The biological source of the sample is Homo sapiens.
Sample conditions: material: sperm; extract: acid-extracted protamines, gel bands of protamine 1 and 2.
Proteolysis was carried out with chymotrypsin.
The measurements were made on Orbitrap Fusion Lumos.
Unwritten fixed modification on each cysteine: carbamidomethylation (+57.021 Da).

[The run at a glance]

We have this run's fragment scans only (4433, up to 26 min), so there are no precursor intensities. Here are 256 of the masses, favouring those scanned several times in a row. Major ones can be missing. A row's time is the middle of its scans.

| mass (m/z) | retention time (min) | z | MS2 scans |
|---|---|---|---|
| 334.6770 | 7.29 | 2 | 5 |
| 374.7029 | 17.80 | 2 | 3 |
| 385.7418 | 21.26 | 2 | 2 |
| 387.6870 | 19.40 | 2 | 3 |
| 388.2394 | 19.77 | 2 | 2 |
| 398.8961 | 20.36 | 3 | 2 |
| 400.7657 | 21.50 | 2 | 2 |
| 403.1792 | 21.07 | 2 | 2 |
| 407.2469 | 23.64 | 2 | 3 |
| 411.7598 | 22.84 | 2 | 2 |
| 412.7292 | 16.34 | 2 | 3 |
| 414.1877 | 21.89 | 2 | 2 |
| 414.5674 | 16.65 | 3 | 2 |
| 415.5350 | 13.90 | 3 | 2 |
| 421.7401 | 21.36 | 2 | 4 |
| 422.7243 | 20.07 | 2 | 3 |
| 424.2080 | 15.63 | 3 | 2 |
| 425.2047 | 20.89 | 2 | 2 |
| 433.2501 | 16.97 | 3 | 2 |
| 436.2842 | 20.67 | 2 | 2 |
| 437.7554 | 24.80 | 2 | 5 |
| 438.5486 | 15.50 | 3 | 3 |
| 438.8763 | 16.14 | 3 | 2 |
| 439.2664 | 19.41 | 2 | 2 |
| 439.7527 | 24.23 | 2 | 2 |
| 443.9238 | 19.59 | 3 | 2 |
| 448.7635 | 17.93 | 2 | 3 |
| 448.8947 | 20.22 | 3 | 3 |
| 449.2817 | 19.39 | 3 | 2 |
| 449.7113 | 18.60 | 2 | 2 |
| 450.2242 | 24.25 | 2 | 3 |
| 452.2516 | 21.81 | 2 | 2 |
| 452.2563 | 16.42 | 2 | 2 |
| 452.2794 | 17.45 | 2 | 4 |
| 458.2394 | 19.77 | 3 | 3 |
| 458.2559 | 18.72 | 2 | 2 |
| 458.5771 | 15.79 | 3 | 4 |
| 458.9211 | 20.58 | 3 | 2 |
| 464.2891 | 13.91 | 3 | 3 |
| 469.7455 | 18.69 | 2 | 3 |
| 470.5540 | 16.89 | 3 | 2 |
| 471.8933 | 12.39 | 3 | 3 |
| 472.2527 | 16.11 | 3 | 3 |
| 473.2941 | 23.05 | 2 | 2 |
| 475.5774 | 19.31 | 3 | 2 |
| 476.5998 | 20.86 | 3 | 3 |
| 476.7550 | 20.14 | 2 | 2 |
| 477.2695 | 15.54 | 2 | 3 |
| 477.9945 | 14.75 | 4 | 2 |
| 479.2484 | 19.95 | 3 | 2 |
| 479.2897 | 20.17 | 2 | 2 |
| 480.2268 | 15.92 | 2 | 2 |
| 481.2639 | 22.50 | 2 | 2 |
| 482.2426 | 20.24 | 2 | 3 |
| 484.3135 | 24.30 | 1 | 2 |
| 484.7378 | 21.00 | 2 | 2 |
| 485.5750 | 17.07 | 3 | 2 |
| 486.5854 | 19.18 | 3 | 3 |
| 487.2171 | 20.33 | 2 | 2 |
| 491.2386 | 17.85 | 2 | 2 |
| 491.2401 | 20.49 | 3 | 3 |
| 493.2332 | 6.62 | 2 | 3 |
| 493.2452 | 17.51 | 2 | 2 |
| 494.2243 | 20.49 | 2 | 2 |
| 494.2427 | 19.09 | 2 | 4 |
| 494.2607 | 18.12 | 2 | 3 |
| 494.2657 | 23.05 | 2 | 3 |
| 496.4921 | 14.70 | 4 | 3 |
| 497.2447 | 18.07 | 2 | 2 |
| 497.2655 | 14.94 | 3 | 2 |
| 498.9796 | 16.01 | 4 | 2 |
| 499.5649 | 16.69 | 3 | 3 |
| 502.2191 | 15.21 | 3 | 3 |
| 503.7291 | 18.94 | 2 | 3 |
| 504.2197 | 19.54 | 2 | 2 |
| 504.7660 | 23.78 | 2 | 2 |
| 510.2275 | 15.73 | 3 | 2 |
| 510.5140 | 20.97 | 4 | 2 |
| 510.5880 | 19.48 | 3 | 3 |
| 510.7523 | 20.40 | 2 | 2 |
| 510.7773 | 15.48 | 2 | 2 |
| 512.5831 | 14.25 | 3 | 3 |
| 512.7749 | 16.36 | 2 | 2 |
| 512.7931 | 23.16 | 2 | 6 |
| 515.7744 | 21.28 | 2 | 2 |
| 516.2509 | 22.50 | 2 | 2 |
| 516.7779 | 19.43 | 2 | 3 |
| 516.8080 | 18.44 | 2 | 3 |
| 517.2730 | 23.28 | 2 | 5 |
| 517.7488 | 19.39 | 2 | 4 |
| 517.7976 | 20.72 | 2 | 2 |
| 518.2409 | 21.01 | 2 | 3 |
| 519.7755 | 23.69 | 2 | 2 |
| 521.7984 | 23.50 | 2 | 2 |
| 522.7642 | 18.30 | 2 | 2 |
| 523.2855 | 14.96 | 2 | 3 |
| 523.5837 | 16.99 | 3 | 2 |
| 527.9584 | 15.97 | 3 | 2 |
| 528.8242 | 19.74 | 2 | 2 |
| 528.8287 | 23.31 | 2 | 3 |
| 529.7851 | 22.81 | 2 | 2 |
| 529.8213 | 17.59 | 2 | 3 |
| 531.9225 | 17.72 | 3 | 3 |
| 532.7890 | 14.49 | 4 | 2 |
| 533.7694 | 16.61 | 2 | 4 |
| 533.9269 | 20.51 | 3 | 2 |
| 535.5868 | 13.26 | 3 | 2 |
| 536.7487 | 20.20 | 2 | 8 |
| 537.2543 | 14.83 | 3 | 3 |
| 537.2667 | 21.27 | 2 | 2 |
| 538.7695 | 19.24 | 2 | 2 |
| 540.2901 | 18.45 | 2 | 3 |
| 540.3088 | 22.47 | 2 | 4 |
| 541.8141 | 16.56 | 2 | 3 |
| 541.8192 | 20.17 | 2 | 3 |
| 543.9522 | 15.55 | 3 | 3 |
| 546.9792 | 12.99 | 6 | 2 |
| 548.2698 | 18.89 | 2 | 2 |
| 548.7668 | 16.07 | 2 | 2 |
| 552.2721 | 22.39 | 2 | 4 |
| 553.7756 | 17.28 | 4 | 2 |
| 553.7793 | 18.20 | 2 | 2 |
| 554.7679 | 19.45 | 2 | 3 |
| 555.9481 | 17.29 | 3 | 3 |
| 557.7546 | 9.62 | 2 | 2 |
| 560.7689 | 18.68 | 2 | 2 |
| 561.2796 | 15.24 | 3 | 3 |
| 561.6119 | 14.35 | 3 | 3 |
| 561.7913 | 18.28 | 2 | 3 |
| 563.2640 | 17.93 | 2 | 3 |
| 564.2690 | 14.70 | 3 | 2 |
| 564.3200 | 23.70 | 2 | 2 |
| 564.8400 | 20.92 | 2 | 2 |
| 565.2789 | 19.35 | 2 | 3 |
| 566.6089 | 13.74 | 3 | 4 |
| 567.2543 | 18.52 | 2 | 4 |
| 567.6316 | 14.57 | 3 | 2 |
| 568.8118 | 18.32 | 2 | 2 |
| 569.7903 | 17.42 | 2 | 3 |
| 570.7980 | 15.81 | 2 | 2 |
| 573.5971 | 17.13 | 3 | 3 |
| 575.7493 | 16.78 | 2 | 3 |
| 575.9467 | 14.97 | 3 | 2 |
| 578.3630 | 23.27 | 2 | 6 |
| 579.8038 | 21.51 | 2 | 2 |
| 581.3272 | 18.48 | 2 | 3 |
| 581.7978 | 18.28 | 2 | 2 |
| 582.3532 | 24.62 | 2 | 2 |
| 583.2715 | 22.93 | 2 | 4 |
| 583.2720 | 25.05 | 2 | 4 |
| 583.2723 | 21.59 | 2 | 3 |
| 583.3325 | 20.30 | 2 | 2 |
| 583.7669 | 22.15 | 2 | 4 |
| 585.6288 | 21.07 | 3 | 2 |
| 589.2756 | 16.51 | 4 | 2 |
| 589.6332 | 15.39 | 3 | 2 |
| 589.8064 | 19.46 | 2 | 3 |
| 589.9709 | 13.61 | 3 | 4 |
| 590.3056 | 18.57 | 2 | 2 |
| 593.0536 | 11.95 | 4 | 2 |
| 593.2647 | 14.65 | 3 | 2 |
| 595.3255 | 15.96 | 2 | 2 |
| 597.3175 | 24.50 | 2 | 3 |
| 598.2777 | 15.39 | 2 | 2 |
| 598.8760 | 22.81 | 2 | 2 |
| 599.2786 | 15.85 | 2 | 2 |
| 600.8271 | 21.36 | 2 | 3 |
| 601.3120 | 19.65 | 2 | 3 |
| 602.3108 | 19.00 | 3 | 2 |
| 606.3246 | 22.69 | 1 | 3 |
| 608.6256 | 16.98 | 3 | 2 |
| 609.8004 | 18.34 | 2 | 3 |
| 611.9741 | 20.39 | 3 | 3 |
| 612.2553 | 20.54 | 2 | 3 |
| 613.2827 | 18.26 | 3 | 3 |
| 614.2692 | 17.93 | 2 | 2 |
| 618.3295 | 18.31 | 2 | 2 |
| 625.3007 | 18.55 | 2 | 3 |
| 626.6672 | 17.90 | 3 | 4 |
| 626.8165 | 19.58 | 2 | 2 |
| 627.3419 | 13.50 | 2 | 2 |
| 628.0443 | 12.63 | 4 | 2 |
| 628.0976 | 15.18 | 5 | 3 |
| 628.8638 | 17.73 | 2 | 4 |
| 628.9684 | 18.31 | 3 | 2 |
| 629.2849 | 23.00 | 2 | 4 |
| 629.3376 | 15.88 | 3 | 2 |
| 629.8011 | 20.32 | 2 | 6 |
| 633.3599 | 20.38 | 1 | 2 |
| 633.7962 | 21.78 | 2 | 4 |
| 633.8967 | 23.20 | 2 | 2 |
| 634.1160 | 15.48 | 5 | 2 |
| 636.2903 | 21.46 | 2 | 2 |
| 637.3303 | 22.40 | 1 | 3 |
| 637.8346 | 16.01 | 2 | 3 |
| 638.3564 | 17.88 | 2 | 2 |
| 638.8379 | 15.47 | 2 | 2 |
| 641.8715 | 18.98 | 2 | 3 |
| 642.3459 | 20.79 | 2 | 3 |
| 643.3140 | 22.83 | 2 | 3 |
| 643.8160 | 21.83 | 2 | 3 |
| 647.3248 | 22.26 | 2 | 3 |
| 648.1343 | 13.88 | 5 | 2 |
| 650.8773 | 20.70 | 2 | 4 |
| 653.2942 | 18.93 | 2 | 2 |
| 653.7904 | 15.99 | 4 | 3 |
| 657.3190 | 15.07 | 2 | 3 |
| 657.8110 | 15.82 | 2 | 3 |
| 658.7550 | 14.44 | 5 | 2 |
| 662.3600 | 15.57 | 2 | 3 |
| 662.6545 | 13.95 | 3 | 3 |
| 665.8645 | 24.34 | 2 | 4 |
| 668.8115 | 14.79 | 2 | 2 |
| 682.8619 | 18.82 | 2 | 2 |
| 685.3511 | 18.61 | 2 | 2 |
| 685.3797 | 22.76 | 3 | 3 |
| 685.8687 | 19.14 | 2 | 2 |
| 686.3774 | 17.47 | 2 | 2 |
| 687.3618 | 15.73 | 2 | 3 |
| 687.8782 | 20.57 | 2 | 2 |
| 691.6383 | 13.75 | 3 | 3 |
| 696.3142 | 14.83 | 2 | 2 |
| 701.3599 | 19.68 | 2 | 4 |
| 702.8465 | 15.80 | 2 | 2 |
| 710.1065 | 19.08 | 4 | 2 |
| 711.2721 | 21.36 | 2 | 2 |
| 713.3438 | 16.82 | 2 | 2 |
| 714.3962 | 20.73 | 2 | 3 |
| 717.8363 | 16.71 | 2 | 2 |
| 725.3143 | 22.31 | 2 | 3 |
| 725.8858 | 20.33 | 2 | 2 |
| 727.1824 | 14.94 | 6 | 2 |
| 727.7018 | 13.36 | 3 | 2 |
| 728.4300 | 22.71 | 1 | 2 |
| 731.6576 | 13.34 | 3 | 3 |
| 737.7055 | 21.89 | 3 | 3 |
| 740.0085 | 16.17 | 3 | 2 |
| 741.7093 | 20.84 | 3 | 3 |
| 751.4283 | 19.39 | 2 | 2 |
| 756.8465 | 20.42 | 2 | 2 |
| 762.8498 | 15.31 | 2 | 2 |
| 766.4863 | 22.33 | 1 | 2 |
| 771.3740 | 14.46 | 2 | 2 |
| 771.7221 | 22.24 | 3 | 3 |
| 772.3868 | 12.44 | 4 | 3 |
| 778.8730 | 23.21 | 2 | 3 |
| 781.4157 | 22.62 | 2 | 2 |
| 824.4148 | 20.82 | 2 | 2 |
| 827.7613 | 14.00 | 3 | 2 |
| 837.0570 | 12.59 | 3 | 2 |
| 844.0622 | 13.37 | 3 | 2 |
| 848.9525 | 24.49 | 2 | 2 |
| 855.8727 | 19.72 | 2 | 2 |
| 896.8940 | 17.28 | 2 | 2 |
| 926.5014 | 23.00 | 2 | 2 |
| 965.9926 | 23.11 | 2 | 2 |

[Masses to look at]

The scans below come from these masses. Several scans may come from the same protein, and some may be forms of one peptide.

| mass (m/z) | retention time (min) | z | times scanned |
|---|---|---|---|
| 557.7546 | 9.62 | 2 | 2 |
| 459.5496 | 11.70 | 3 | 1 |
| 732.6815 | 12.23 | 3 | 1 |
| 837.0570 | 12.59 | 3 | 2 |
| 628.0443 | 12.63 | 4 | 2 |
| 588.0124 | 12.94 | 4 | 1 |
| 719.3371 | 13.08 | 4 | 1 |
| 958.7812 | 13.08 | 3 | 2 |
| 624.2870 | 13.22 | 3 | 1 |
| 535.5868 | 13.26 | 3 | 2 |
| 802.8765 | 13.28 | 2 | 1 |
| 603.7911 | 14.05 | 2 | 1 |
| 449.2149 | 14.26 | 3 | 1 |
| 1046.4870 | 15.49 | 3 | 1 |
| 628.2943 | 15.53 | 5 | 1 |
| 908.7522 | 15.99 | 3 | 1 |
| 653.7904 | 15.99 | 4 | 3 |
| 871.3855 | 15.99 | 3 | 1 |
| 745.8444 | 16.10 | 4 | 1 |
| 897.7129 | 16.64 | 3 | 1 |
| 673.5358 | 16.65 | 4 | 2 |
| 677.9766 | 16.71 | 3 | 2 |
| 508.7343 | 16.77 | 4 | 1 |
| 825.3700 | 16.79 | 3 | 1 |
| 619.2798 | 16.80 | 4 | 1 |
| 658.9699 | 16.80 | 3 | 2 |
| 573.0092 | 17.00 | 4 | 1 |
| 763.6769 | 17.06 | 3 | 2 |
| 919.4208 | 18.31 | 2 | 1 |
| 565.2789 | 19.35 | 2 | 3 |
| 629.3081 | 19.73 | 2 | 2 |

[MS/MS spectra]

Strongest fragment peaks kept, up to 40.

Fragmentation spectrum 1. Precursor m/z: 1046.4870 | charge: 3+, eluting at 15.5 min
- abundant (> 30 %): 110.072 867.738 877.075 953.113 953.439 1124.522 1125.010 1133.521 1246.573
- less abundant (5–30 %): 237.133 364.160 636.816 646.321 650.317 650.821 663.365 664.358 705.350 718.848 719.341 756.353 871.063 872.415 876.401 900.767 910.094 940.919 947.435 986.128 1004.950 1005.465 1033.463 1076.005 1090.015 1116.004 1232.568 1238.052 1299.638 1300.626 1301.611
Match: RQQLHGQEQGHHGQ[Deamidated]EEQGLSPEHVEVY
Reliability: 0.50
Runners-up: RQQLHGQEQ[Deamidated]GHHGQEEQGLSPEHVEVY (prob. 0.15); RQQLHGQ[Deamidated]EQGHHGQEEQGLSPEHVEVY (prob. 0.10)
Same sequence; the site is what is uncertain.
Source protein: Protamine-2 (PRM2, P04554), if the peptide is right
Identified fragments (first sequence): 110.072 Imm-H, 237.133 internal HV, 364.160 internal PEH, 646.321 y5, 650.317 b11^2, 663.365 b5, 718.848 b12^2, 872.415 y7, 876.401 b15^2, 940.919 b16^2, 1004.950 b17^2, 1033.463 b18^2, 1090.015 b19^2, 1124.522 b20-H2O^2, 1125.010 b20-NH3^2, 1133.521 b20^2, 1238.052 y22^2, 1246.573 b22^2, 1299.638 b11

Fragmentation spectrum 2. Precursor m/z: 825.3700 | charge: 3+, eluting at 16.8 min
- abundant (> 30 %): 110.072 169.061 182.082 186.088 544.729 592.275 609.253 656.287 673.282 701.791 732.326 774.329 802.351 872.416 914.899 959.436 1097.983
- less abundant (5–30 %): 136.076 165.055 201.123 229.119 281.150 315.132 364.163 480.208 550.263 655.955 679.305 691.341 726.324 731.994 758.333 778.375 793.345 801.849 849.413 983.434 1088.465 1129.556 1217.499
Match: GQEQGHHGQEEQGLSPEHVEVY
Reliability: 0.99
Runners-up: n/a
Source protein: Protamine-2 (PRM2, P04554)
Identified fragments: 110.072 Imm-H, 136.076 Imm-Y, 169.061 b2-NH3, 182.082 y1, 186.088 b2, 201.123 internal LS, 229.119 internal VE, 281.150 y2, 315.132 b3, 364.163 internal PEH, 480.208 b9^2, 544.729 b10^2, 592.275 internal PEHVE, 609.253 b11^2, 673.282 b12^2, 691.341 internal PEHVEV, 701.791 b13^2, 758.333 b14^2, 774.329 b7, 793.345 b15-NH3^2, 801.849 b15^2, 802.351 b15^2 iso1, 872.416 y7, 914.899 b17^2, 983.434 b18^2, 1129.556 y10, 1217.499 b11

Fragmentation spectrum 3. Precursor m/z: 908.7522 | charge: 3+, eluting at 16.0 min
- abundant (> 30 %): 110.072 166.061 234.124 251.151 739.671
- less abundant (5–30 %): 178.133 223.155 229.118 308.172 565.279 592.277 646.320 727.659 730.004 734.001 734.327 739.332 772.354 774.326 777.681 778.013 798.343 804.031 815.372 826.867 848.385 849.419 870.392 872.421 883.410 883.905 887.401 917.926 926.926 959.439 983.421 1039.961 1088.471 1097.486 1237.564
Relative to scan 2, the neutral mass is about 250.15 Da heavier. Recurring here: that scan's y7. Moved by the same mass, divided by the ion's charge: scan 2's b3 to 565.279 (b5 here), b11^2 to 734.327 (b13^2 here), b12^2 to 798.343 (b14^2 here), b13^2 to 826.867 (b15^2 here), b14^2 to 883.410 (b16^2 here).
Match: LHGQEQGHHGQEEQGLSPEHVEVY
Reliability: 0.90
Runners-up: n/a
Source protein: Protamine-2 (PRM2, P04554)
Identified fragments: 110.072 Imm-H, 223.155 a2, 229.118 internal VE, 251.151 b2, 308.172 b3, 565.279 b5, 592.277 internal PEHVE, 646.320 y5, 734.327 b13^2, 798.343 b14^2, 826.867 b15^2, 870.392 b8-NH3, 872.421 y7, 883.410 b16^2, 883.905 b16^2 iso1, 887.401 b8, 917.926 b17-H2O^2, 926.926 b17^2, 959.439 y8, 1039.961 b19^2, 1237.564 y22^2

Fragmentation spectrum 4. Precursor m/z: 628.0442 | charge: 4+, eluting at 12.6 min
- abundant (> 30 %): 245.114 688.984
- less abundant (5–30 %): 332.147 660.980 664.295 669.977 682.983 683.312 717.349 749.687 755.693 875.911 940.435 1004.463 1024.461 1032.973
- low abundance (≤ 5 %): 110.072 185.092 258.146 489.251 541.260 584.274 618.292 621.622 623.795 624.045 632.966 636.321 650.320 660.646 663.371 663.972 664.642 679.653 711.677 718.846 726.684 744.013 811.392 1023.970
Match: RQQLHGQEQGHHGQEEQGLSPE
Reliability: 0.99
Runners-up: n/a
Source protein: Protamine-2 (PRM2, P04554)
Identified fragments: 110.072 Imm-H, 185.092 internal SP, 245.114 y2, 258.146 internal GLS, 332.147 y3, 489.251 b8^2, 541.260 b14^3, 584.274 b15^3, 623.795 precursor-NH3^4, 624.045 precursor-NH3^4 iso1, 650.320 b11^2, 663.371 b5, 669.977 b17^3, 688.984 b18^3, 718.846 b12^2, 726.684 b19^3, 755.693 b20^3, 811.392 b14^2, 875.911 b15^2, 940.435 b16^2, 1004.463 b17^2, 1023.970 b18-H2O^2, 1024.461 b18-NH3^2, 1032.973 b18^2

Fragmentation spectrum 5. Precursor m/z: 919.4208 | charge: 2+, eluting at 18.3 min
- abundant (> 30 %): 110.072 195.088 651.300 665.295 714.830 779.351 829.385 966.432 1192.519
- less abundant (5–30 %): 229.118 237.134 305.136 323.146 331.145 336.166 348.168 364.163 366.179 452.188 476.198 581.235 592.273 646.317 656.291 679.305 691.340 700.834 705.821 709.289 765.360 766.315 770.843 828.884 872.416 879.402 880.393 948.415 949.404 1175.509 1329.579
Compared with scan 2, the neutral mass is about 636.26 Da lighter. The peaks in common include that scan's y7. Shifted by that mass, divided by the ion's charge: scan 2's b11 to 581.235 (b5 here), b18^2 to 665.295 (b12^2 here).
Match: HGQEEQGLSPEHVEVY
Reliability: 0.99
Runners-up: n/a
Source protein: Protamine-2 (PRM2, P04554)
Identified fragments: 110.072 Imm-H, 195.088 b2, 229.118 internal VE, 237.134 internal HV, 305.136 b3-H2O, 323.146 b3, 348.168 internal EHV-H2O, 364.163 internal PEH, 366.179 internal EHV, 452.188 b4, 581.235 b5, 592.273 internal PEHVE, 646.317 y5, 656.291 b12-H2O^2, 665.295 b12^2, 691.340 internal PEHVEV, 705.821 b13-H2O^2, 709.289 b6, 714.830 b13^2, 766.315 b7, 770.843 b14-NH3^2, 779.351 b14^2, 828.884 b15^2, 829.385 b15^2 iso1, 872.416 y7, 879.402 b8, 948.415 b9-H2O, 949.404 b9-NH3, 966.432 b9, 1175.509 b11-NH3, 1192.519 b11, 1329.579 b12

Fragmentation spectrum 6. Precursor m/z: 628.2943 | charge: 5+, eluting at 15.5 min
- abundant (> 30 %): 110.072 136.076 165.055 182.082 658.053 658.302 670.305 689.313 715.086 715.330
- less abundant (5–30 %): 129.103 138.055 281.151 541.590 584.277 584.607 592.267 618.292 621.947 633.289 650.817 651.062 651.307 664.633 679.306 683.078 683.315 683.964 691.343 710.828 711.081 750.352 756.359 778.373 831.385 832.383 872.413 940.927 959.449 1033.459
Match: RQQLHGQEQ[Deamidated]GHHGQEEQGLSPEHVEVY
Reliability: 0.25
Runners-up: RQ[Deamidated]QLHGQEQGHHGQEEQGLSPEHVEVY (prob. 0.20); RQQLHGQ[Deamidated]EQGHHGQEEQGLSPEHVEVY (prob. 0.20); RQQ[Deamidated]LHGQEQGHHGQEEQGLSPEHVEVY (prob. 0.20)
Same sequence; the site is what is uncertain.
Source protein: Protamine-2 (PRM2, P04554), if the peptide is right
Identified fragments (first sequence): 110.072 Imm-H, 136.076 Imm-Y, 182.082 y1, 281.151 y2, 541.590 b14^3, 584.607 b15^3, 650.817 b11^2, 670.305 b17^3, 689.313 b18^3, 691.343 internal PEHVEV, 710.828 b12-NH3^2, 831.385 b22^3, 872.413 y7, 940.927 b16^2, 959.449 y8, 1033.459 b18^2

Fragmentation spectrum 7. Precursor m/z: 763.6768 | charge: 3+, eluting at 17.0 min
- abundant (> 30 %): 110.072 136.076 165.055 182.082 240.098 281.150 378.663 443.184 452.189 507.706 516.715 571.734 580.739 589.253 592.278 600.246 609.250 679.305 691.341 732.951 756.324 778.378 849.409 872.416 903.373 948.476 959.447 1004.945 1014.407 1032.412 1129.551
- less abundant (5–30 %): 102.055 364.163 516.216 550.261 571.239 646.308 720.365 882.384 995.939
Relative to scan 2, the neutral mass is about 185.08 Da lighter. Shared peaks include that scan's y1, y2, y7 and y10. Moved by the same mass, divided by the ion's charge: that scan's b7 to 589.253 (b5 here), b11 to 1032.412 (b9 here), b11^2 to 516.715 (b9^2 here), b12^2 to 580.739 (b10^2 here), b13^2 to 609.250 (b11^2 here).
Match: EQGHHGQEEQGLSPEHVEVY
Reliability: 0.99
Runners-up: n/a
Source protein: Protamine-2 (PRM2, P04554)
Identified fragments: 102.055 a1, 110.072 Imm-H, 136.076 Imm-Y, 182.082 y1, 240.098 b2-H2O, 281.150 y2, 364.163 internal PEH, 378.663 b7-H2O^2, 443.184 b8-H2O^2, 452.189 b4, 507.706 b9-H2O^2, 516.715 b9^2, 571.239 b5-H2O, 571.734 b10-H2O^2, 580.739 b10^2, 589.253 b5, 600.246 b11-H2O^2, 609.250 b11^2, 691.341 internal PEHVEV, 756.324 b7-H2O, 872.416 y7, 903.373 b8, 959.447 y8, 995.939 b18-H2O^2, 1004.945 b18^2, 1014.407 b9-H2O, 1032.412 b9, 1129.551 y10

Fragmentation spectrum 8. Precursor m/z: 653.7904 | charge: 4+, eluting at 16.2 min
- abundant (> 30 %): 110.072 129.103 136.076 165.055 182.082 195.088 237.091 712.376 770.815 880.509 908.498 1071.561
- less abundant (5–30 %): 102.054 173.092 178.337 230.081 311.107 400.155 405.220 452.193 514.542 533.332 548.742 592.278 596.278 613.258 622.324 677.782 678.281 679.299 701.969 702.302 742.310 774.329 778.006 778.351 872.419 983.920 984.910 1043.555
Compared with scan 3, the neutral mass is about 112.10 Da lighter. The peaks in common include scan 3's y7. Shifted by that mass, divided by the ion's charge: that scan's b14^2 to 742.310 (b13^2 here), b15^2 to 770.815 (b14^2 here), b19^2 to 983.920 (b18^2 here).
Match: HGQEQGHHGQEEQ[Deamidated]GLSPEHVEVY
Reliability: 0.95
Runners-up: n/a
Source protein: Protamine-2 (PRM2, P04554)
Identified fragments: 102.054 Imm-E, 110.072 Imm-H, 136.076 Imm-Y, 182.082 y1, 195.088 b2, 452.193 b4, 548.742 b10^2, 592.278 internal PEHVE, 613.258 b11^2, 677.782 b12^2, 678.281 b12^2 iso1, 701.969 b19^3, 702.302 b19^3 iso1, 742.310 b13^2, 770.815 b14^2, 774.329 b7, 778.006 b21^3, 872.419 y7, 983.920 b18^2

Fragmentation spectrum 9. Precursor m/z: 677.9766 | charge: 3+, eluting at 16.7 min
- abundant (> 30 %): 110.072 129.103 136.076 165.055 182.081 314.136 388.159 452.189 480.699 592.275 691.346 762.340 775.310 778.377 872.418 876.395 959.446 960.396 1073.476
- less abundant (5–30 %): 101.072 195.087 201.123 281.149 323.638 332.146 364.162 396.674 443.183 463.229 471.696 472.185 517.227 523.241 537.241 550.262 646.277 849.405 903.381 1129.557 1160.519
Relative to scan 5, this peptide measures about 194.08 Da heavier. The peaks in common include scan 5's y7. Moved by the same mass: scan 5's b3 to 517.227 (b5 here), b4 to 646.277 (b6 here), b5 to 775.310 (b7 here), b6 to 903.381 (b8 here), b7 to 960.396 (b9 here).
Match: GHHGQEEQGLSPEHVEVY
Reliability: 0.99
Runners-up: n/a
Source protein: Protamine-2 (PRM2, P04554)
Identified fragments: 101.072 Imm-Q, 110.072 Imm-H, 136.076 Imm-Y, 182.081 y1, 195.087 b2, 201.123 internal LS, 281.149 y2, 314.136 b3-H2O, 323.638 b6^2, 332.146 b3, 364.162 internal PEH, 388.159 b7^2, 443.183 b8-H2O^2, 452.189 b8^2, 463.229 internal PEHV, 471.696 b9-H2O^2, 472.185 b9-NH3^2, 480.699 b9^2, 517.227 b5, 537.241 b10^2, 592.275 internal PEHVE, 646.277 b6, 691.346 internal PEHVEV, 762.340 b14^2, 775.310 b7, 872.418 y7, 876.395 b16^2, 903.381 b8, 959.446 y8, 960.396 b9, 1073.476 b10, 1129.557 y10, 1160.519 b11

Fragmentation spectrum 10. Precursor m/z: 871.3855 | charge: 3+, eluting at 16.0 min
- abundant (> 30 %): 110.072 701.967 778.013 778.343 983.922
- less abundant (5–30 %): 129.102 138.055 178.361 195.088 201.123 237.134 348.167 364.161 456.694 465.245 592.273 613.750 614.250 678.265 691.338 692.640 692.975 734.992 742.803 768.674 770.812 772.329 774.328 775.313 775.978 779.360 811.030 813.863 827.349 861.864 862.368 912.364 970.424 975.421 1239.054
Match: HGQEQ[Deamidated]GHHGQEEQGLSPEHVEVY
Reliability: 0.40
Runners-up: HGQ[Deamidated]EQGHHGQEEQGLSPEHVEVY (prob. 0.40)
Same sequence; the site is what is uncertain.
Source protein: Protamine-2 (PRM2, P04554)
Identified fragments (first sequence): 110.072 Imm-H, 195.088 b2, 201.123 internal LS, 237.134 internal HV, 364.161 internal PEH, 456.694 b8^2, 465.245 internal HVEV, 592.273 internal PEHVE, 613.750 b11^2, 614.250 b11^2 iso1, 678.265 b12^2, 691.338 internal PEHVEV, 770.812 b14^2, 775.313 b7, 813.863 y14-NH3^2, 827.349 b15^2, 861.864 b16-H2O^2, 862.368 b16-NH3^2, 912.364 b8, 975.421 b18-NH3^2, 983.922 b18^2

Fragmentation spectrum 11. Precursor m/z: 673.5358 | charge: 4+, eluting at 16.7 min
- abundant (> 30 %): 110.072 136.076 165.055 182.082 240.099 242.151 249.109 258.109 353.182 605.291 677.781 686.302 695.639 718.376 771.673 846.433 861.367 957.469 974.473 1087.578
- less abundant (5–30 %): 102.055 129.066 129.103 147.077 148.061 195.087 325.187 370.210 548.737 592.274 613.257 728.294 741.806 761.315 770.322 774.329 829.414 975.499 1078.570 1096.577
Relative to scan 8, the neutral mass is about 78.98 Da heavier. Shared peaks include scan 8's b2, b7, b10^2, b11^2, b12^2 and y1. Moved by the same mass, divided by the ion's charge: scan 8's b19^3 to 728.294.
Match: HGQEQGHHGQEEQGLS[Phospho]PEHVEVY
Reliability: 0.90
Runners-up: n/a
Source protein: Protamine-2 (PRM2, P04554)
Identified fragments: 102.055 Imm-E, 110.072 Imm-H, 136.076 Imm-Y, 182.082 y1, 195.087 b2, 548.737 b10^2, 592.274 internal PEHVE, 613.257 b11^2, 677.781 b12^2, 728.294 b19^3, 741.806 b13^2, 761.315 b20^3, 770.322 b14^2, 774.329 b7, 861.367 b16-H3PO4^2

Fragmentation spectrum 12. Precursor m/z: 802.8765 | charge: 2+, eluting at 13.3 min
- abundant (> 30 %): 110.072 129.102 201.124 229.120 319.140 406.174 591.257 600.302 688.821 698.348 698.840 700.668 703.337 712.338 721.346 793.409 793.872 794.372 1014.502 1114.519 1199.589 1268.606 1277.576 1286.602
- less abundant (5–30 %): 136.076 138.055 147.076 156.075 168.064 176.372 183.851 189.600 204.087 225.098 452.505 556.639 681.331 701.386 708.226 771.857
Match: VEVYERTHGQSHY
Reliability: 0.99
Runners-up: n/a
Source protein: Protamine-2 (PRM2, P04554)
Identified fragments: 110.072 Imm-H, 136.076 Imm-Y, 201.124 a2, 225.098 internal SH, 229.120 b2, 319.140 y2, 406.174 y3, 591.257 y5, 600.302 b10^2, 688.821 y11^2, 703.337 b12-H2O^2, 712.338 b12^2, 793.872 precursor-H2O^2, 794.372 precursor-NH3^2, 1014.502 b8, 1114.519 y9, 1199.589 b10, 1268.606 b11-H2O, 1277.576 y10, 1286.602 b11

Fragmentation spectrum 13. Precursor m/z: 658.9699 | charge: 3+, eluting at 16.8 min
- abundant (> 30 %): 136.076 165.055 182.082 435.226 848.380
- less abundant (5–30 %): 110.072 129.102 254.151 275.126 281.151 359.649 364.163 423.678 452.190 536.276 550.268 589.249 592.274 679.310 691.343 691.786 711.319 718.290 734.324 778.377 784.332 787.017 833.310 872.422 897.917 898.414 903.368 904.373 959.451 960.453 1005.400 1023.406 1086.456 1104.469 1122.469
Against scan 9, the neutral mass is about 57.02 Da lighter. Recurring here: that scan's y1, y2, y7 and y8. Shifted by that mass, divided by the ion's charge: that scan's b3 to 275.126 (b2 here), b6 to 589.249 (b5 here), b7 to 718.290 (b6 here), b7^2 to 359.649 (b6^2 here), b8^2 to 423.678 (b7^2 here).
Match: HHGQEEQGLSPEHVEVY
Reliability: 0.99
Runners-up: n/a
Source protein: Protamine-2 (PRM2, P04554)
Identified fragments: 110.072 Imm-H, 136.076 Imm-Y, 182.082 y1, 275.126 b2, 281.151 y2, 359.649 b6^2, 364.163 internal PEH, 423.678 b7^2, 452.190 b8^2, 589.249 b5, 592.274 internal PEHVE, 691.343 internal PEHVEV, 718.290 b6, 872.422 y7, 903.368 b8, 959.451 y8, 960.453 y8 iso1, 1086.456 b10-NH3

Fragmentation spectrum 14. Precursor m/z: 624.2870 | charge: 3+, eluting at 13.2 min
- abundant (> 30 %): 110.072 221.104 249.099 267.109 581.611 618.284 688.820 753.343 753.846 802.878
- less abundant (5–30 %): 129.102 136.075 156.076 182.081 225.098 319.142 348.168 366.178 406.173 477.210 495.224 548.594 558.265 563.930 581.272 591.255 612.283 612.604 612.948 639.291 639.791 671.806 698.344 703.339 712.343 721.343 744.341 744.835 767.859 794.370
Compared with scan 12, this peptide measures about 266.10 Da heavier. Recurring here: scan 12's y2, y3, y5 and y11^2. Moved by the same mass: that scan's b2 to 495.224 (b4 here).
Match: EHVEVYERTHGQSHY
Reliability: 0.99
Runners-up: n/a
Source protein: Protamine-2 (PRM2, P04554)
Identified fragments: 110.072 Imm-H, 136.075 Imm-Y, 182.081 y1, 225.098 internal SH, 249.099 b2-H2O, 267.109 b2, 319.142 y2, 348.168 b3-H2O, 366.178 b3, 406.173 y3, 477.210 b4-H2O, 495.224 b4, 581.272 y14^3, 581.611 y14^3 iso1, 591.255 y5, 618.284 precursor-H2O^3, 639.291 y10^2, 639.791 y10^2 iso1, 688.820 y11^2, 744.341 y12-H2O^2, 744.835 y12-NH3^2, 753.343 y12^2, 753.846 y12^2 iso1, 767.859 b13-H2O^2, 794.370 y13-NH3^2, 802.878 y13^2

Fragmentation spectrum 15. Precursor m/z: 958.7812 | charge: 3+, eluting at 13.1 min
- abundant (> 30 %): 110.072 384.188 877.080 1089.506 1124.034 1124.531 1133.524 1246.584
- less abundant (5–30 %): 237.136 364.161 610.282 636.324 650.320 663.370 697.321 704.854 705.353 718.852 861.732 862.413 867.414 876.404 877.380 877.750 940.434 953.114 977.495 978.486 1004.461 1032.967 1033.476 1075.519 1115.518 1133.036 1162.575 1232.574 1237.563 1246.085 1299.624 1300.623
Against scan 4, the neutral mass is about 365.17 Da heavier. Shared peaks include that scan's b5, b11^2, b12^2, b16^2, b17^2 and b18^2. Shifted by that mass: that scan's y2 to 610.282 (y5 here), y3 to 697.321 (y6 here).
Match: RQQLHGQEQGHHGQEEQGLSPEHVE
Reliability: 0.99
Runners-up: n/a
Source protein: Protamine-2 (PRM2, P04554)
Identified fragments: 110.072 Imm-H, 237.136 internal HV, 364.161 internal PEH, 384.188 y3, 610.282 y5, 650.320 b11^2, 663.370 b5, 697.321 y6, 718.852 b12^2, 867.414 y8, 876.404 y16-H2O^2, 940.434 b16^2, 953.114 precursor-NH3^3, 977.495 b8, 1004.461 b17^2, 1032.967 b18^2, 1033.476 b18^2 iso1, 1089.506 b19^2, 1124.034 b20-H2O^2, 1124.531 y10, 1133.036 b20^2, 1162.575 b10, 1237.563 b22-NH3^2, 1246.085 b22^2, 1246.584 b22^2 iso1, 1299.624 b11, 1300.623 b11 iso1

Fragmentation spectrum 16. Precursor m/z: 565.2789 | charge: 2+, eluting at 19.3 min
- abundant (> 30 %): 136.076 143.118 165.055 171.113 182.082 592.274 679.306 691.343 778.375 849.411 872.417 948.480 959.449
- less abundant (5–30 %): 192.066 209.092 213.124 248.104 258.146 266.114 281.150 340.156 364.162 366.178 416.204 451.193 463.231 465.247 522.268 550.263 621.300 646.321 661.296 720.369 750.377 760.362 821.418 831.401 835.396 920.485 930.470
Against scan 5, the neutral mass is about 708.28 Da lighter. Recurring here: that scan's y5 and y7. Moved by the same mass: scan 5's b8 to 171.113 (b2 here), b9 to 258.146 (b3 here), b12 to 621.300 (b6 here).
Match: GLSPEHVEVY
Reliability: 0.99
Runners-up: n/a
Source protein: Protamine-2 (PRM2, P04554)
Identified fragments: 136.076 Imm-Y, 143.118 a2, 171.113 b2, 182.082 y1, 258.146 b3, 281.150 y2, 364.162 internal PEH, 366.178 internal EHV, 416.204 b8-H2O^2, 451.193 internal SPEH, 463.231 internal PEHV, 465.247 internal HVEV, 592.274 internal PEHVE, 621.300 b6, 646.321 y5, 691.343 internal PEHVEV, 720.369 b7, 821.418 a8, 831.401 b8-H2O, 849.411 b8, 872.417 y7, 920.485 a9, 930.470 b9-H2O, 948.480 b9, 959.449 y8

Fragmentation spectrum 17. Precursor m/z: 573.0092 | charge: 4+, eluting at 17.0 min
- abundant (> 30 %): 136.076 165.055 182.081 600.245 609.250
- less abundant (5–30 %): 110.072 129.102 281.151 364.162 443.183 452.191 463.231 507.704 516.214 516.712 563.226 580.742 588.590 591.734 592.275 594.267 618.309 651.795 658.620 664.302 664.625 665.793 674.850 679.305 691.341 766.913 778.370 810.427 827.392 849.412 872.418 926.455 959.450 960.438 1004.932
Same neutral mass as scan 7, at another charge and at about the same time. Shared peaks include that scan's b4, b9^2, b10^2, b11^2, y1, y2, y7 and y8.
Match: EQGHHGQEEQGLSPEHVEVY
Reliability: 0.90
Runners-up: n/a
Source protein: Protamine-2 (PRM2, P04554)
Identified fragments: 110.072 Imm-H, 136.076 Imm-Y, 182.081 y1, 281.151 y2, 364.162 internal PEH, 443.183 b8-H2O^2, 452.191 b4, 463.231 internal PEHV, 507.704 b9-H2O^2, 516.712 b9^2, 580.742 b10^2, 592.275 internal PEHVE, 594.267 b16^3, 600.245 b11-H2O^2, 609.250 b11^2, 665.793 b12^2, 691.341 internal PEHVEV, 872.418 y7, 959.450 y8

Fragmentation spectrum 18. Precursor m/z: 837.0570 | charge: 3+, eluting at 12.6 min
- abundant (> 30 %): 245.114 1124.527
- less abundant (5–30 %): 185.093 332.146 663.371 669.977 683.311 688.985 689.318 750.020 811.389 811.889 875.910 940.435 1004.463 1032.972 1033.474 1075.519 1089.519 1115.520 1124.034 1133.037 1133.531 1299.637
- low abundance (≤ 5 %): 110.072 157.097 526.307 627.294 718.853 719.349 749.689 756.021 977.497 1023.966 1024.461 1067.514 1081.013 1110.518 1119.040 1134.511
The same neutral mass as scan 4, in a different charge state and at about the same time. The peaks in common include scan 4's b12^2, b14^2, b15^2, b16^2, b17^2, b18^2, y2 and y3.
Match: RQQLHGQEQGHHGQEEQGLSPE
Reliability: 0.99
Runners-up: n/a
Source protein: Protamine-2 (PRM2, P04554)
Identified fragments: 110.072 Imm-H, 157.097 internal SP-CO, 185.093 internal SP, 245.114 y2, 332.146 y3, 526.307 b4, 663.371 b5, 718.853 b12^2, 719.349 b12^2 iso1, 811.389 b14^2, 811.889 b14^2 iso1, 875.910 b15^2, 940.435 b16^2, 977.497 b8, 1004.463 b17^2, 1023.966 b18-H2O^2, 1024.461 b18-NH3^2, 1032.972 b18^2, 1033.474 b18^2 iso1, 1081.013 b19-NH3^2, 1089.519 b19^2, 1124.034 b20-H2O^2, 1124.527 b20-NH3^2, 1133.037 b20^2, 1133.531 b20^2 iso1, 1299.637 b11

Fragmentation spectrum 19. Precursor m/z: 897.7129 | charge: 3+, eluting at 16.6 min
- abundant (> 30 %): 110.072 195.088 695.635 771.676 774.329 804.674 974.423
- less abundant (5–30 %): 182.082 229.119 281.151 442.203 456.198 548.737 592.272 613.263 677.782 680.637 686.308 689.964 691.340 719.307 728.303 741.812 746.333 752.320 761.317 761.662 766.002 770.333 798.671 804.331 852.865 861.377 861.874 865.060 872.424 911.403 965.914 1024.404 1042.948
Same neutral mass as scan 11, in a different charge state and at about the same time. Shared peaks include scan 11's b2, b7, b10^2, b11^2, b12^2, b13^2, b14^2 and y1.
Match: HGQEQGHHGQEEQGLS[Phospho]PEHVEVY
Reliability: 0.95
Runners-up: n/a
Source protein: Protamine-2 (PRM2, P04554)
Identified fragments: 110.072 Imm-H, 182.082 y1, 195.088 b2, 229.119 internal VE, 281.151 y2, 456.198 b8^2, 548.737 b10^2, 592.272 internal PEHVE, 613.263 b11^2, 677.782 b12^2, 691.340 internal PEHVEV, 741.812 b13^2, 746.333 a7, 761.317 b14-H2O^2, 770.333 b14^2, 774.329 b7, 861.377 b16-H3PO4^2, 861.874 b16-H3PO4^2 iso1, 865.060 precursor-H3PO4^3, 872.424 y7, 911.403 b8, 974.423 b18-H3PO4^2, 1042.948 b19-H3PO4^2

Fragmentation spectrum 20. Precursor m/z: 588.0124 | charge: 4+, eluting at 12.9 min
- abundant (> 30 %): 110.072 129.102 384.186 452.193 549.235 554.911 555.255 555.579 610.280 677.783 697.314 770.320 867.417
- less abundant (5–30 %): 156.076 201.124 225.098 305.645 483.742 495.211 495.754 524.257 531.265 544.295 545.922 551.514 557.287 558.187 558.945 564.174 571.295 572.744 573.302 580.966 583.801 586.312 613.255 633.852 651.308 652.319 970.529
Compared with scan 15, the neutral mass is about 525.30 Da lighter. The peaks in common include scan 15's y3, y5, y6 and y8. Shifted by that mass, divided by the ion's charge: that scan's b8 to 452.193 (b4 here), b16^2 to 677.783 (b12^2 here), b18^2 to 770.320 (b14^2 here).
Match: HGQEQGHHGQEEQGLSPEHVE
Reliability: 0.90
Runners-up: n/a
Source protein: Protamine-2 (PRM2, P04554)
Identified fragments: 110.072 Imm-H, 305.645 y5^2, 384.186 y3, 452.193 b4, 495.211 y4-H2O, 610.280 y5, 613.255 b11^2, 677.783 b12^2, 697.314 y6, 770.320 b14^2, 867.417 y8

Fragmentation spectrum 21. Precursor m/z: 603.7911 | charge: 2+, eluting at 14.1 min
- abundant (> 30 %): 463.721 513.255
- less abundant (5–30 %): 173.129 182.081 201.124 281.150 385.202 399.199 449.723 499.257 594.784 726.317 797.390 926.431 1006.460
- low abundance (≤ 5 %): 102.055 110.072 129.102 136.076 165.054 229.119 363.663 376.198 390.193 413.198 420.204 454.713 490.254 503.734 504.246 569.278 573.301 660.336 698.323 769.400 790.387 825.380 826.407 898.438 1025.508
Match: SLSERSHEVY
Reliability: 0.99
Runners-up: n/a
Source protein: Protamine-2 (PRM2, P04554)
Identified fragments: 102.055 Imm-E, 110.072 Imm-H, 136.076 Imm-Y, 173.129 a2, 182.081 y1, 201.124 b2, 229.119 internal EV, 281.150 y2, 390.193 b7-H2O^2, 399.199 b7^2, 454.713 b8-H2O^2, 463.721 b8^2, 503.734 y8^2, 504.246 b9-H2O^2, 513.255 b9^2, 573.301 b5, 594.784 precursor-H2O^2, 660.336 b6, 769.400 a7, 790.387 y6, 797.390 b7, 898.438 a8, 926.431 b8, 1006.460 y8, 1025.508 b9

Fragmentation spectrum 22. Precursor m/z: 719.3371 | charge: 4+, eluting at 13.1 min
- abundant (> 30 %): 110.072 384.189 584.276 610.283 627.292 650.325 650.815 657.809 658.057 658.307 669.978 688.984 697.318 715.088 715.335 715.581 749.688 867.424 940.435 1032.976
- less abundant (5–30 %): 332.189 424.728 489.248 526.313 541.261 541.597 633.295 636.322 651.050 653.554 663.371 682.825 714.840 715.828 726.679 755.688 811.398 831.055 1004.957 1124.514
Same neutral mass as scan 15, in a different charge state and at about the same time. Shared peaks include that scan's b11^2, b16^2, b18^2, y3, y5, y6, y8 and y10.
Match: RQQLHGQEQGHHGQEEQGLSPEHVE
Reliability: 0.99
Runners-up: n/a
Source protein: Protamine-2 (PRM2, P04554)
Identified fragments: 110.072 Imm-H, 332.189 b5^2, 384.189 y3, 424.728 b7^2, 489.248 b8^2, 526.313 b4, 541.261 b14^3, 541.597 b14^3 iso1, 584.276 b15^3, 610.283 y5, 627.292 y11^2, 633.295 y17^3, 650.325 b11^2, 663.371 b5, 669.978 b17^3, 688.984 b18^3, 697.318 y6, 714.840 precursor-H2O^4, 715.088 precursor-NH3^4, 715.335 precursor-NH3^4 iso1, 715.581 precursor-NH3^4 iso2, 715.828 precursor-NH3^4 iso3, 726.679 b19^3, 755.688 b20^3, 811.398 b14^2, 831.055 b22^3, 867.424 y8, 940.435 b16^2, 1004.957 y18-H2O^2, 1032.976 b18^2, 1124.514 y10

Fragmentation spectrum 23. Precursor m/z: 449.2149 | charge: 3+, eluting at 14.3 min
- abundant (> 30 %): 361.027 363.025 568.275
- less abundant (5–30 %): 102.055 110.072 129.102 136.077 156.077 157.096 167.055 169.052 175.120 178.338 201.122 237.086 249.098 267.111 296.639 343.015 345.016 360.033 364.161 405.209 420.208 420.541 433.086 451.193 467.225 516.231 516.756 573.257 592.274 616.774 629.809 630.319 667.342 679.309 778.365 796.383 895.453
Match: SPEHVEVYERT
Reliability: 0.90
Runners-up: n/a
Source protein: Protamine-2 (PRM2, P04554)
Identified fragments: 102.055 y1-H2O, 110.072 Imm-H, 136.077 Imm-Y, 157.096 a2, 364.161 internal PEH, 405.209 y3, 420.208 y10^3, 420.541 y10^3 iso1, 451.193 b4, 516.756 y8^2, 568.275 y4, 592.274 internal PEHVE, 629.809 y10^2, 667.342 y5, 679.309 b6, 778.365 b7, 796.383 y6, 895.453 y7

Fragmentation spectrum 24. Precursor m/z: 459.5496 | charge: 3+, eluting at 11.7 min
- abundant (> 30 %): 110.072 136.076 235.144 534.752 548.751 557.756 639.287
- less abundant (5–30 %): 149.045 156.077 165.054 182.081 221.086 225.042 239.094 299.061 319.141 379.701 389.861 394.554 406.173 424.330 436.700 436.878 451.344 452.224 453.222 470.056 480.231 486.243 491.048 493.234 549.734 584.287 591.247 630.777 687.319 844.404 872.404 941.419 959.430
Against scan 12, the neutral mass is about 228.11 Da lighter. The peaks in common include scan 12's y2, y3 and y5. Moved by the same mass, divided by the ion's charge: that scan's b10^2 to 486.243 (b8^2 here).
Match: VYERTHGQSHY
Reliability: 0.99
Runners-up: n/a
Source protein: Protamine-2 (PRM2, P04554)
Identified fragments: 110.072 Imm-H, 136.076 Imm-Y, 182.081 y1, 235.144 a2, 319.141 y2, 406.173 y3, 486.243 b8^2, 493.234 y8^2, 548.751 y9-H2O^2, 557.756 y9^2, 591.247 y5, 630.777 y10-NH3^2, 639.287 y10^2

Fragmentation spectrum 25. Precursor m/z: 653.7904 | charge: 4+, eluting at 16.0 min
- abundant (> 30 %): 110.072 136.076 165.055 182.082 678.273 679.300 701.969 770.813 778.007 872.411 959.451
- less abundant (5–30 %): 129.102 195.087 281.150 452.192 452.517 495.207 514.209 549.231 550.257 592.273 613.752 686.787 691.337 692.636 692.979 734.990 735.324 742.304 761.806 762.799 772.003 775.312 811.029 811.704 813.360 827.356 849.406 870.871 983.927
Same precursor as scan 8 and at about the same time. A modification may sit on another residue here, which would move the fragments between the two sites. Recurring here: that scan's b4, b13^2, b14^2, b18^2, b19^3, b21^3, y1 and y7.
Match: HGQEQ[Deamidated]GHHGQEEQGLSPEHVEVY
Reliability: 0.75
Runners-up: HGQEQGHHGQ[Deamidated]EEQGLSPEHVEVY (prob. 0.10); HGQ[Deamidated]EQGHHGQEEQGLSPEHVEVY (prob. 0.10)
Same sequence; the site is what is uncertain.
Source protein: Protamine-2 (PRM2, P04554)
Identified fragments (first sequence): 110.072 Imm-H, 136.076 Imm-Y, 182.082 y1, 195.087 b2, 281.150 y2, 452.192 b4, 452.517 b12^3, 495.207 b13^3, 514.209 b14^3, 549.231 b10^2, 592.273 internal PEHVE, 613.752 b11^2, 678.273 b12^2, 701.969 b19^3, 734.990 b20^3, 735.324 b20^3 iso1, 742.304 b13^2, 761.806 b14-H2O^2, 770.813 b14^2, 775.312 b7, 778.007 b21^3, 811.029 b22^3, 827.356 b15^2, 870.871 b16^2, 872.411 y7, 959.451 y8, 983.927 b18^2

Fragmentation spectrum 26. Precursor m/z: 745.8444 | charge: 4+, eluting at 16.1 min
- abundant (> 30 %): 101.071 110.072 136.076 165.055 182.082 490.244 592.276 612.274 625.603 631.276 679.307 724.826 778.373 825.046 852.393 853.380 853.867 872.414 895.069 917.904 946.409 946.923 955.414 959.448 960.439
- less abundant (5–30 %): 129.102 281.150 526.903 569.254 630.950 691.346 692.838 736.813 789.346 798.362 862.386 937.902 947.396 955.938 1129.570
Against scan 3, this peptide measures about 256.11 Da heavier. The peaks in common include that scan's y7 and y8. Moved by the same mass, divided by the ion's charge: that scan's b13^2 to 862.386 (b15^2 here).
Match: QQLHGQEQGHHGQEEQGLSPEHVEVY
Reliability: 0.60
Runners-up: n/a
Source protein: Protamine-2 (PRM2, P04554), if the peptide is right
Identified fragments: 101.071 a1, 110.072 Imm-H, 136.076 Imm-Y, 182.082 y1, 281.150 y2, 490.244 b4-NH3, 592.276 internal PEHVE, 691.346 internal PEHVEV, 724.826 b13-NH3^2, 789.346 b14-NH3^2, 853.380 b15-H2O^2, 853.867 b15-NH3^2, 862.386 b15^2, 872.414 y7, 917.904 b16-NH3^2, 946.409 b17-NH3^2, 959.448 y8, 1129.570 y10

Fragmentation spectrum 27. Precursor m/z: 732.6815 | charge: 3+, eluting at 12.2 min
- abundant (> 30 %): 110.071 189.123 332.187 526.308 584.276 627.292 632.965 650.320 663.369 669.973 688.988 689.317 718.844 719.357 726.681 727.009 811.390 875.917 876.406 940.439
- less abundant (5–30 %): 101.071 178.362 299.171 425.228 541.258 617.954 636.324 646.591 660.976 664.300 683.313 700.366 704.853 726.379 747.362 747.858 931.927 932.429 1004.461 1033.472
Relative to scan 4, the neutral mass is about 313.13 Da lighter. Recurring here: that scan's b5, b11^2, b12^2, b14^2, b15^2, b16^2 and b17^2.
Match: RQQLHGQEQGHHGQEEQGL
Reliability: 0.99
Runners-up: n/a
Source protein: Protamine-2 (PRM2, P04554)
Identified fragments: 101.071 Imm-Q, 110.071 Imm-H, 189.123 y2, 299.171 y3-H2O, 332.187 b5^2, 526.308 b4, 650.320 b11^2, 663.369 b5, 718.844 b12^2, 726.681 precursor-H2O^3, 727.009 precursor-NH3^3, 747.362 b13^2, 747.858 b13^2 iso1, 811.390 b14^2, 875.917 b15^2, 931.927 b16-NH3^2, 932.429 b16-NH3^2 iso1, 940.439 b16^2, 1004.461 b17^2

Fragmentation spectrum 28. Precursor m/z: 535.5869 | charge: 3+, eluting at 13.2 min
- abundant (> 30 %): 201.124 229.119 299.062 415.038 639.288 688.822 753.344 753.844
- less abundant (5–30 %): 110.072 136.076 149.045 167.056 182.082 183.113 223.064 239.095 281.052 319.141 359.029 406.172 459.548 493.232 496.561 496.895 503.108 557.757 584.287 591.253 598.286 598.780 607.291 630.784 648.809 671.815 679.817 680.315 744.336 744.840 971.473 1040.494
The same neutral mass as scan 12, in a different charge state and at about the same time. Recurring here: scan 12's b2, y2, y3, y5 and y11^2.
Match: VEVYERTHGQSHY
Reliability: 0.99
Runners-up: n/a
Source protein: Protamine-2 (PRM2, P04554)
Identified fragments: 110.072 Imm-H, 136.076 Imm-Y, 182.082 y1, 201.124 a2, 229.119 b2, 319.141 y2, 406.172 y3, 459.548 y11^3, 493.232 y8^2, 557.757 y9^2, 591.253 y5, 639.288 y10^2, 679.817 y11-H2O^2, 680.315 y11-NH3^2, 688.822 y11^2, 744.336 y12-H2O^2, 744.840 y12-H2O^2 iso1, 753.344 y12^2, 753.844 y12^2 iso1

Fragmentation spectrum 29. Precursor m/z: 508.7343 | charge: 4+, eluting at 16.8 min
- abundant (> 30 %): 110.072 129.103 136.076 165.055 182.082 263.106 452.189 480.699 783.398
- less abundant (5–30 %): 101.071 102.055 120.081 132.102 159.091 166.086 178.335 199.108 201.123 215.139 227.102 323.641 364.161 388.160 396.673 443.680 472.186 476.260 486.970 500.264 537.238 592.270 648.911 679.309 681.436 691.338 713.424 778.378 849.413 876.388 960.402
Same neutral mass as scan 9, in a different charge state and at about the same time. The peaks in common include that scan's b6^2, b7^2, b8^2, b9, b9^2, b10^2, b16^2 and y1.
Match: GHHGQEEQGLSPEHVEVY
Reliability: 0.90
Runners-up: n/a
Source protein: Protamine-2 (PRM2, P04554)
Identified fragments: 101.071 Imm-Q, 102.055 Imm-E, 110.072 Imm-H, 136.076 Imm-Y, 182.082 y1, 199.108 internal PE-CO, 201.123 internal LS, 227.102 internal PE, 323.641 b6^2, 364.161 internal PEH, 388.160 b7^2, 443.680 b8-NH3^2, 452.189 b8^2, 472.186 b9-NH3^2, 480.699 b9^2, 537.238 b10^2, 592.270 internal PEHVE, 691.338 internal PEHVEV, 876.388 b16^2, 960.402 b9

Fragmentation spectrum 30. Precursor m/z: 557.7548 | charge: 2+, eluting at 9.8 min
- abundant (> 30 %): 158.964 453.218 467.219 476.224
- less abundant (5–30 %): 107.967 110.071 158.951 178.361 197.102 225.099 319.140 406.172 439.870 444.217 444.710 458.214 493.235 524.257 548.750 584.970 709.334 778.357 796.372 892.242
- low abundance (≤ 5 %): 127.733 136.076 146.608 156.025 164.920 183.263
Compared with scan 24, this peptide measures about 262.13 Da lighter. The peaks in common include that scan's y2, y3 and y8^2.
Match: ERTHGQSHY
Reliability: 0.99
Runners-up: n/a
Source protein: Protamine-2 (PRM2, P04554)
Identified fragments: 110.071 Imm-H, 136.076 Imm-Y, 319.140 y2, 406.172 y3, 458.214 b8-H2O^2, 467.219 b8^2, 493.235 y8^2, 524.257 b4, 548.750 precursor-H2O^2, 709.334 b6, 778.357 b7-H2O, 796.372 b7

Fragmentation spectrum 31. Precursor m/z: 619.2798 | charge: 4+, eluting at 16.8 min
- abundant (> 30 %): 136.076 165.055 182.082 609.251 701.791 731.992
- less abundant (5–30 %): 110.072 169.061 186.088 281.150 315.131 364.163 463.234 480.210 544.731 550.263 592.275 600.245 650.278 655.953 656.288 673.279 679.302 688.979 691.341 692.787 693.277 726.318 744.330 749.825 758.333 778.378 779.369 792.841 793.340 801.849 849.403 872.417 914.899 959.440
The same neutral mass as scan 2, at another charge and at about the same time. Recurring here: scan 2's b12^2, b13^2, b14^2, b15^2, b17^2, y1, y2 and y7.
Match: GQEQGHHGQEEQGLSPEHVEVY
Reliability: 0.99
Runners-up: n/a
Source protein: Protamine-2 (PRM2, P04554)
Identified fragments: 110.072 Imm-H, 136.076 Imm-Y, 169.061 b2-NH3, 182.082 y1, 186.088 b2, 281.150 y2, 315.131 b3, 364.163 internal PEH, 463.234 internal PEHV, 480.210 b9^2, 544.731 b10^2, 592.275 internal PEHVE, 600.245 b11-H2O^2, 609.251 b11^2, 655.953 b18^3, 656.288 b18^3 iso1, 673.279 b12^2, 688.979 b19^3, 691.341 internal PEHVEV, 692.787 b13-H2O^2, 693.277 b13-NH3^2, 701.791 b13^2, 731.992 b20^3, 749.825 b14-NH3^2, 758.333 b14^2, 792.841 b15-H2O^2, 793.340 b15-NH3^2, 801.849 b15^2, 872.417 y7, 914.899 b17^2, 959.440 y8

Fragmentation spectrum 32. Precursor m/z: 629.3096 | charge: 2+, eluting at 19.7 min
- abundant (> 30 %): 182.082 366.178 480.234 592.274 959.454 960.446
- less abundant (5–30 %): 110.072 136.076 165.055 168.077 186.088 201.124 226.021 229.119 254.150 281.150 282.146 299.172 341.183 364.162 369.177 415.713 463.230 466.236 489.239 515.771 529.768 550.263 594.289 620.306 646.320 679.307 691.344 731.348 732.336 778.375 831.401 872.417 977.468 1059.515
Against scan 16, the neutral mass is about 128.06 Da heavier. Shared peaks include scan 16's y1, y2, y5, y7 and y8. Moved by the same mass: that scan's b2 to 299.172 (b3 here), b8 to 977.468 (b9 here).
Match: QGLSPEHVEVY
Reliability: 0.99
Runners-up: n/a
Source protein: Protamine-2 (PRM2, P04554)
Identified fragments: 110.072 Imm-H, 136.076 Imm-Y, 168.077 b2-H2O, 182.082 y1, 186.088 b2, 201.124 internal LS, 229.119 internal VE, 281.150 y2, 282.146 b3-NH3, 299.172 b3, 364.162 internal PEH, 366.178 b7-H2O^2, 369.177 b4-NH3, 415.713 b8-H2O^2, 463.230 internal PEHV, 489.239 b9^2, 529.768 b10-H2O^2, 592.274 internal PEHVE, 594.289 b6-H2O, 620.306 precursor-H2O^2, 646.320 y5, 691.344 internal PEHVEV, 731.348 b7-H2O, 732.336 b7-NH3, 831.401 b8-NH3, 872.417 y7, 959.454 y8, 960.446 b9-NH3, 977.468 b9, 1059.515 b10-NH3

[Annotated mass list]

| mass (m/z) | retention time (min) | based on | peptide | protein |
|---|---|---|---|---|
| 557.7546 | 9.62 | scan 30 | ERTHGQSHY | PRM2 |
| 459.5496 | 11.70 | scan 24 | VYERTHGQSHY | PRM2 |
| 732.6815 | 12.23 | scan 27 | RQQLHGQEQGHHGQEEQGL | PRM2 |
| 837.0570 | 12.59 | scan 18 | RQQLHGQEQGHHGQEEQGLSPE | PRM2 |
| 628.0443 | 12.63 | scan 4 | RQQLHGQEQGHHGQEEQGLSPE | PRM2 |
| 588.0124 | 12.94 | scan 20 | HGQEQGHHGQEEQGLSPEHVE | PRM2 |
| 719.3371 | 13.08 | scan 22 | RQQLHGQEQGHHGQEEQGLSPEHVE | PRM2 |
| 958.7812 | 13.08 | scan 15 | RQQLHGQEQGHHGQEEQGLSPEHVE | PRM2 |
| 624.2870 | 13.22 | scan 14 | EHVEVYERTHGQSHY | PRM2 |
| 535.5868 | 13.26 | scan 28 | VEVYERTHGQSHY | PRM2 |
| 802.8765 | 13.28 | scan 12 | VEVYERTHGQSHY | PRM2 |
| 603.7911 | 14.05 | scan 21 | SLSERSHEVY | PRM2 |
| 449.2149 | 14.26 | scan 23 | SPEHVEVYERT | PRM2 |
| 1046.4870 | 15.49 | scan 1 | RQQLHGQEQGHHGQ[Deamidated]EEQGLSPEHVEVY (uncertain) | PRM2, if the peptide is right |
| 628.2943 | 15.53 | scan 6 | RQQLHGQEQ[Deamidated]GHHGQEEQGLSPEHVEVY (only a guess) | PRM2, if the peptide is right |
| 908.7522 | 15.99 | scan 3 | LHGQEQGHHGQEEQGLSPEHVEVY | PRM2 |
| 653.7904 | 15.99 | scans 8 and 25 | HGQEQGHHGQEEQ[Deamidated]GLSPEHVEVY | PRM2 |
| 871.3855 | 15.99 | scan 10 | HGQEQ[Deamidated]GHHGQEEQGLSPEHVEVY (site uncertain) | PRM2 |
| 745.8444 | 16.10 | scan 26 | QQLHGQEQGHHGQEEQGLSPEHVEVY (uncertain) | PRM2, if the peptide is right |
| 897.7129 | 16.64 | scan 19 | HGQEQGHHGQEEQGLS[Phospho]PEHVEVY | PRM2 |
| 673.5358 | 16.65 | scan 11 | HGQEQGHHGQEEQGLS[Phospho]PEHVEVY | PRM2 |
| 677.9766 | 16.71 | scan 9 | GHHGQEEQGLSPEHVEVY | PRM2 |
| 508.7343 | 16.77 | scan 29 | GHHGQEEQGLSPEHVEVY | PRM2 |
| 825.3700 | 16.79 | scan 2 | GQEQGHHGQEEQGLSPEHVEVY | PRM2 |
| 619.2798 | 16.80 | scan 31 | GQEQGHHGQEEQGLSPEHVEVY | PRM2 |
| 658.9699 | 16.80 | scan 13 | HHGQEEQGLSPEHVEVY | PRM2 |
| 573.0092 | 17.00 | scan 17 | EQGHHGQEEQGLSPEHVEVY | PRM2 |
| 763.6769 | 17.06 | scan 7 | EQGHHGQEEQGLSPEHVEVY | PRM2 |
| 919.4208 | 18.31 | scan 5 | HGQEEQGLSPEHVEVY | PRM2 |
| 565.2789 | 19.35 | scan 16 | GLSPEHVEVY | PRM2 |
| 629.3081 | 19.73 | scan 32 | QGLSPEHVEVY | PRM2 |

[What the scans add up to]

- Scans 2, 3, 4, 5, 7, 8, 9, 10, 11, 12, 13, 14, 15, 16, 17, 18, 19, 20, 21, 22, 23, 24, 25, 27, 28, 29, 30, 31 and 32: 19 peptides of Protamine-2 (PRM2, P04554). These scans cover residues 8-53 of its 102 residues. Scans 1, 6 and 26 may belong here too.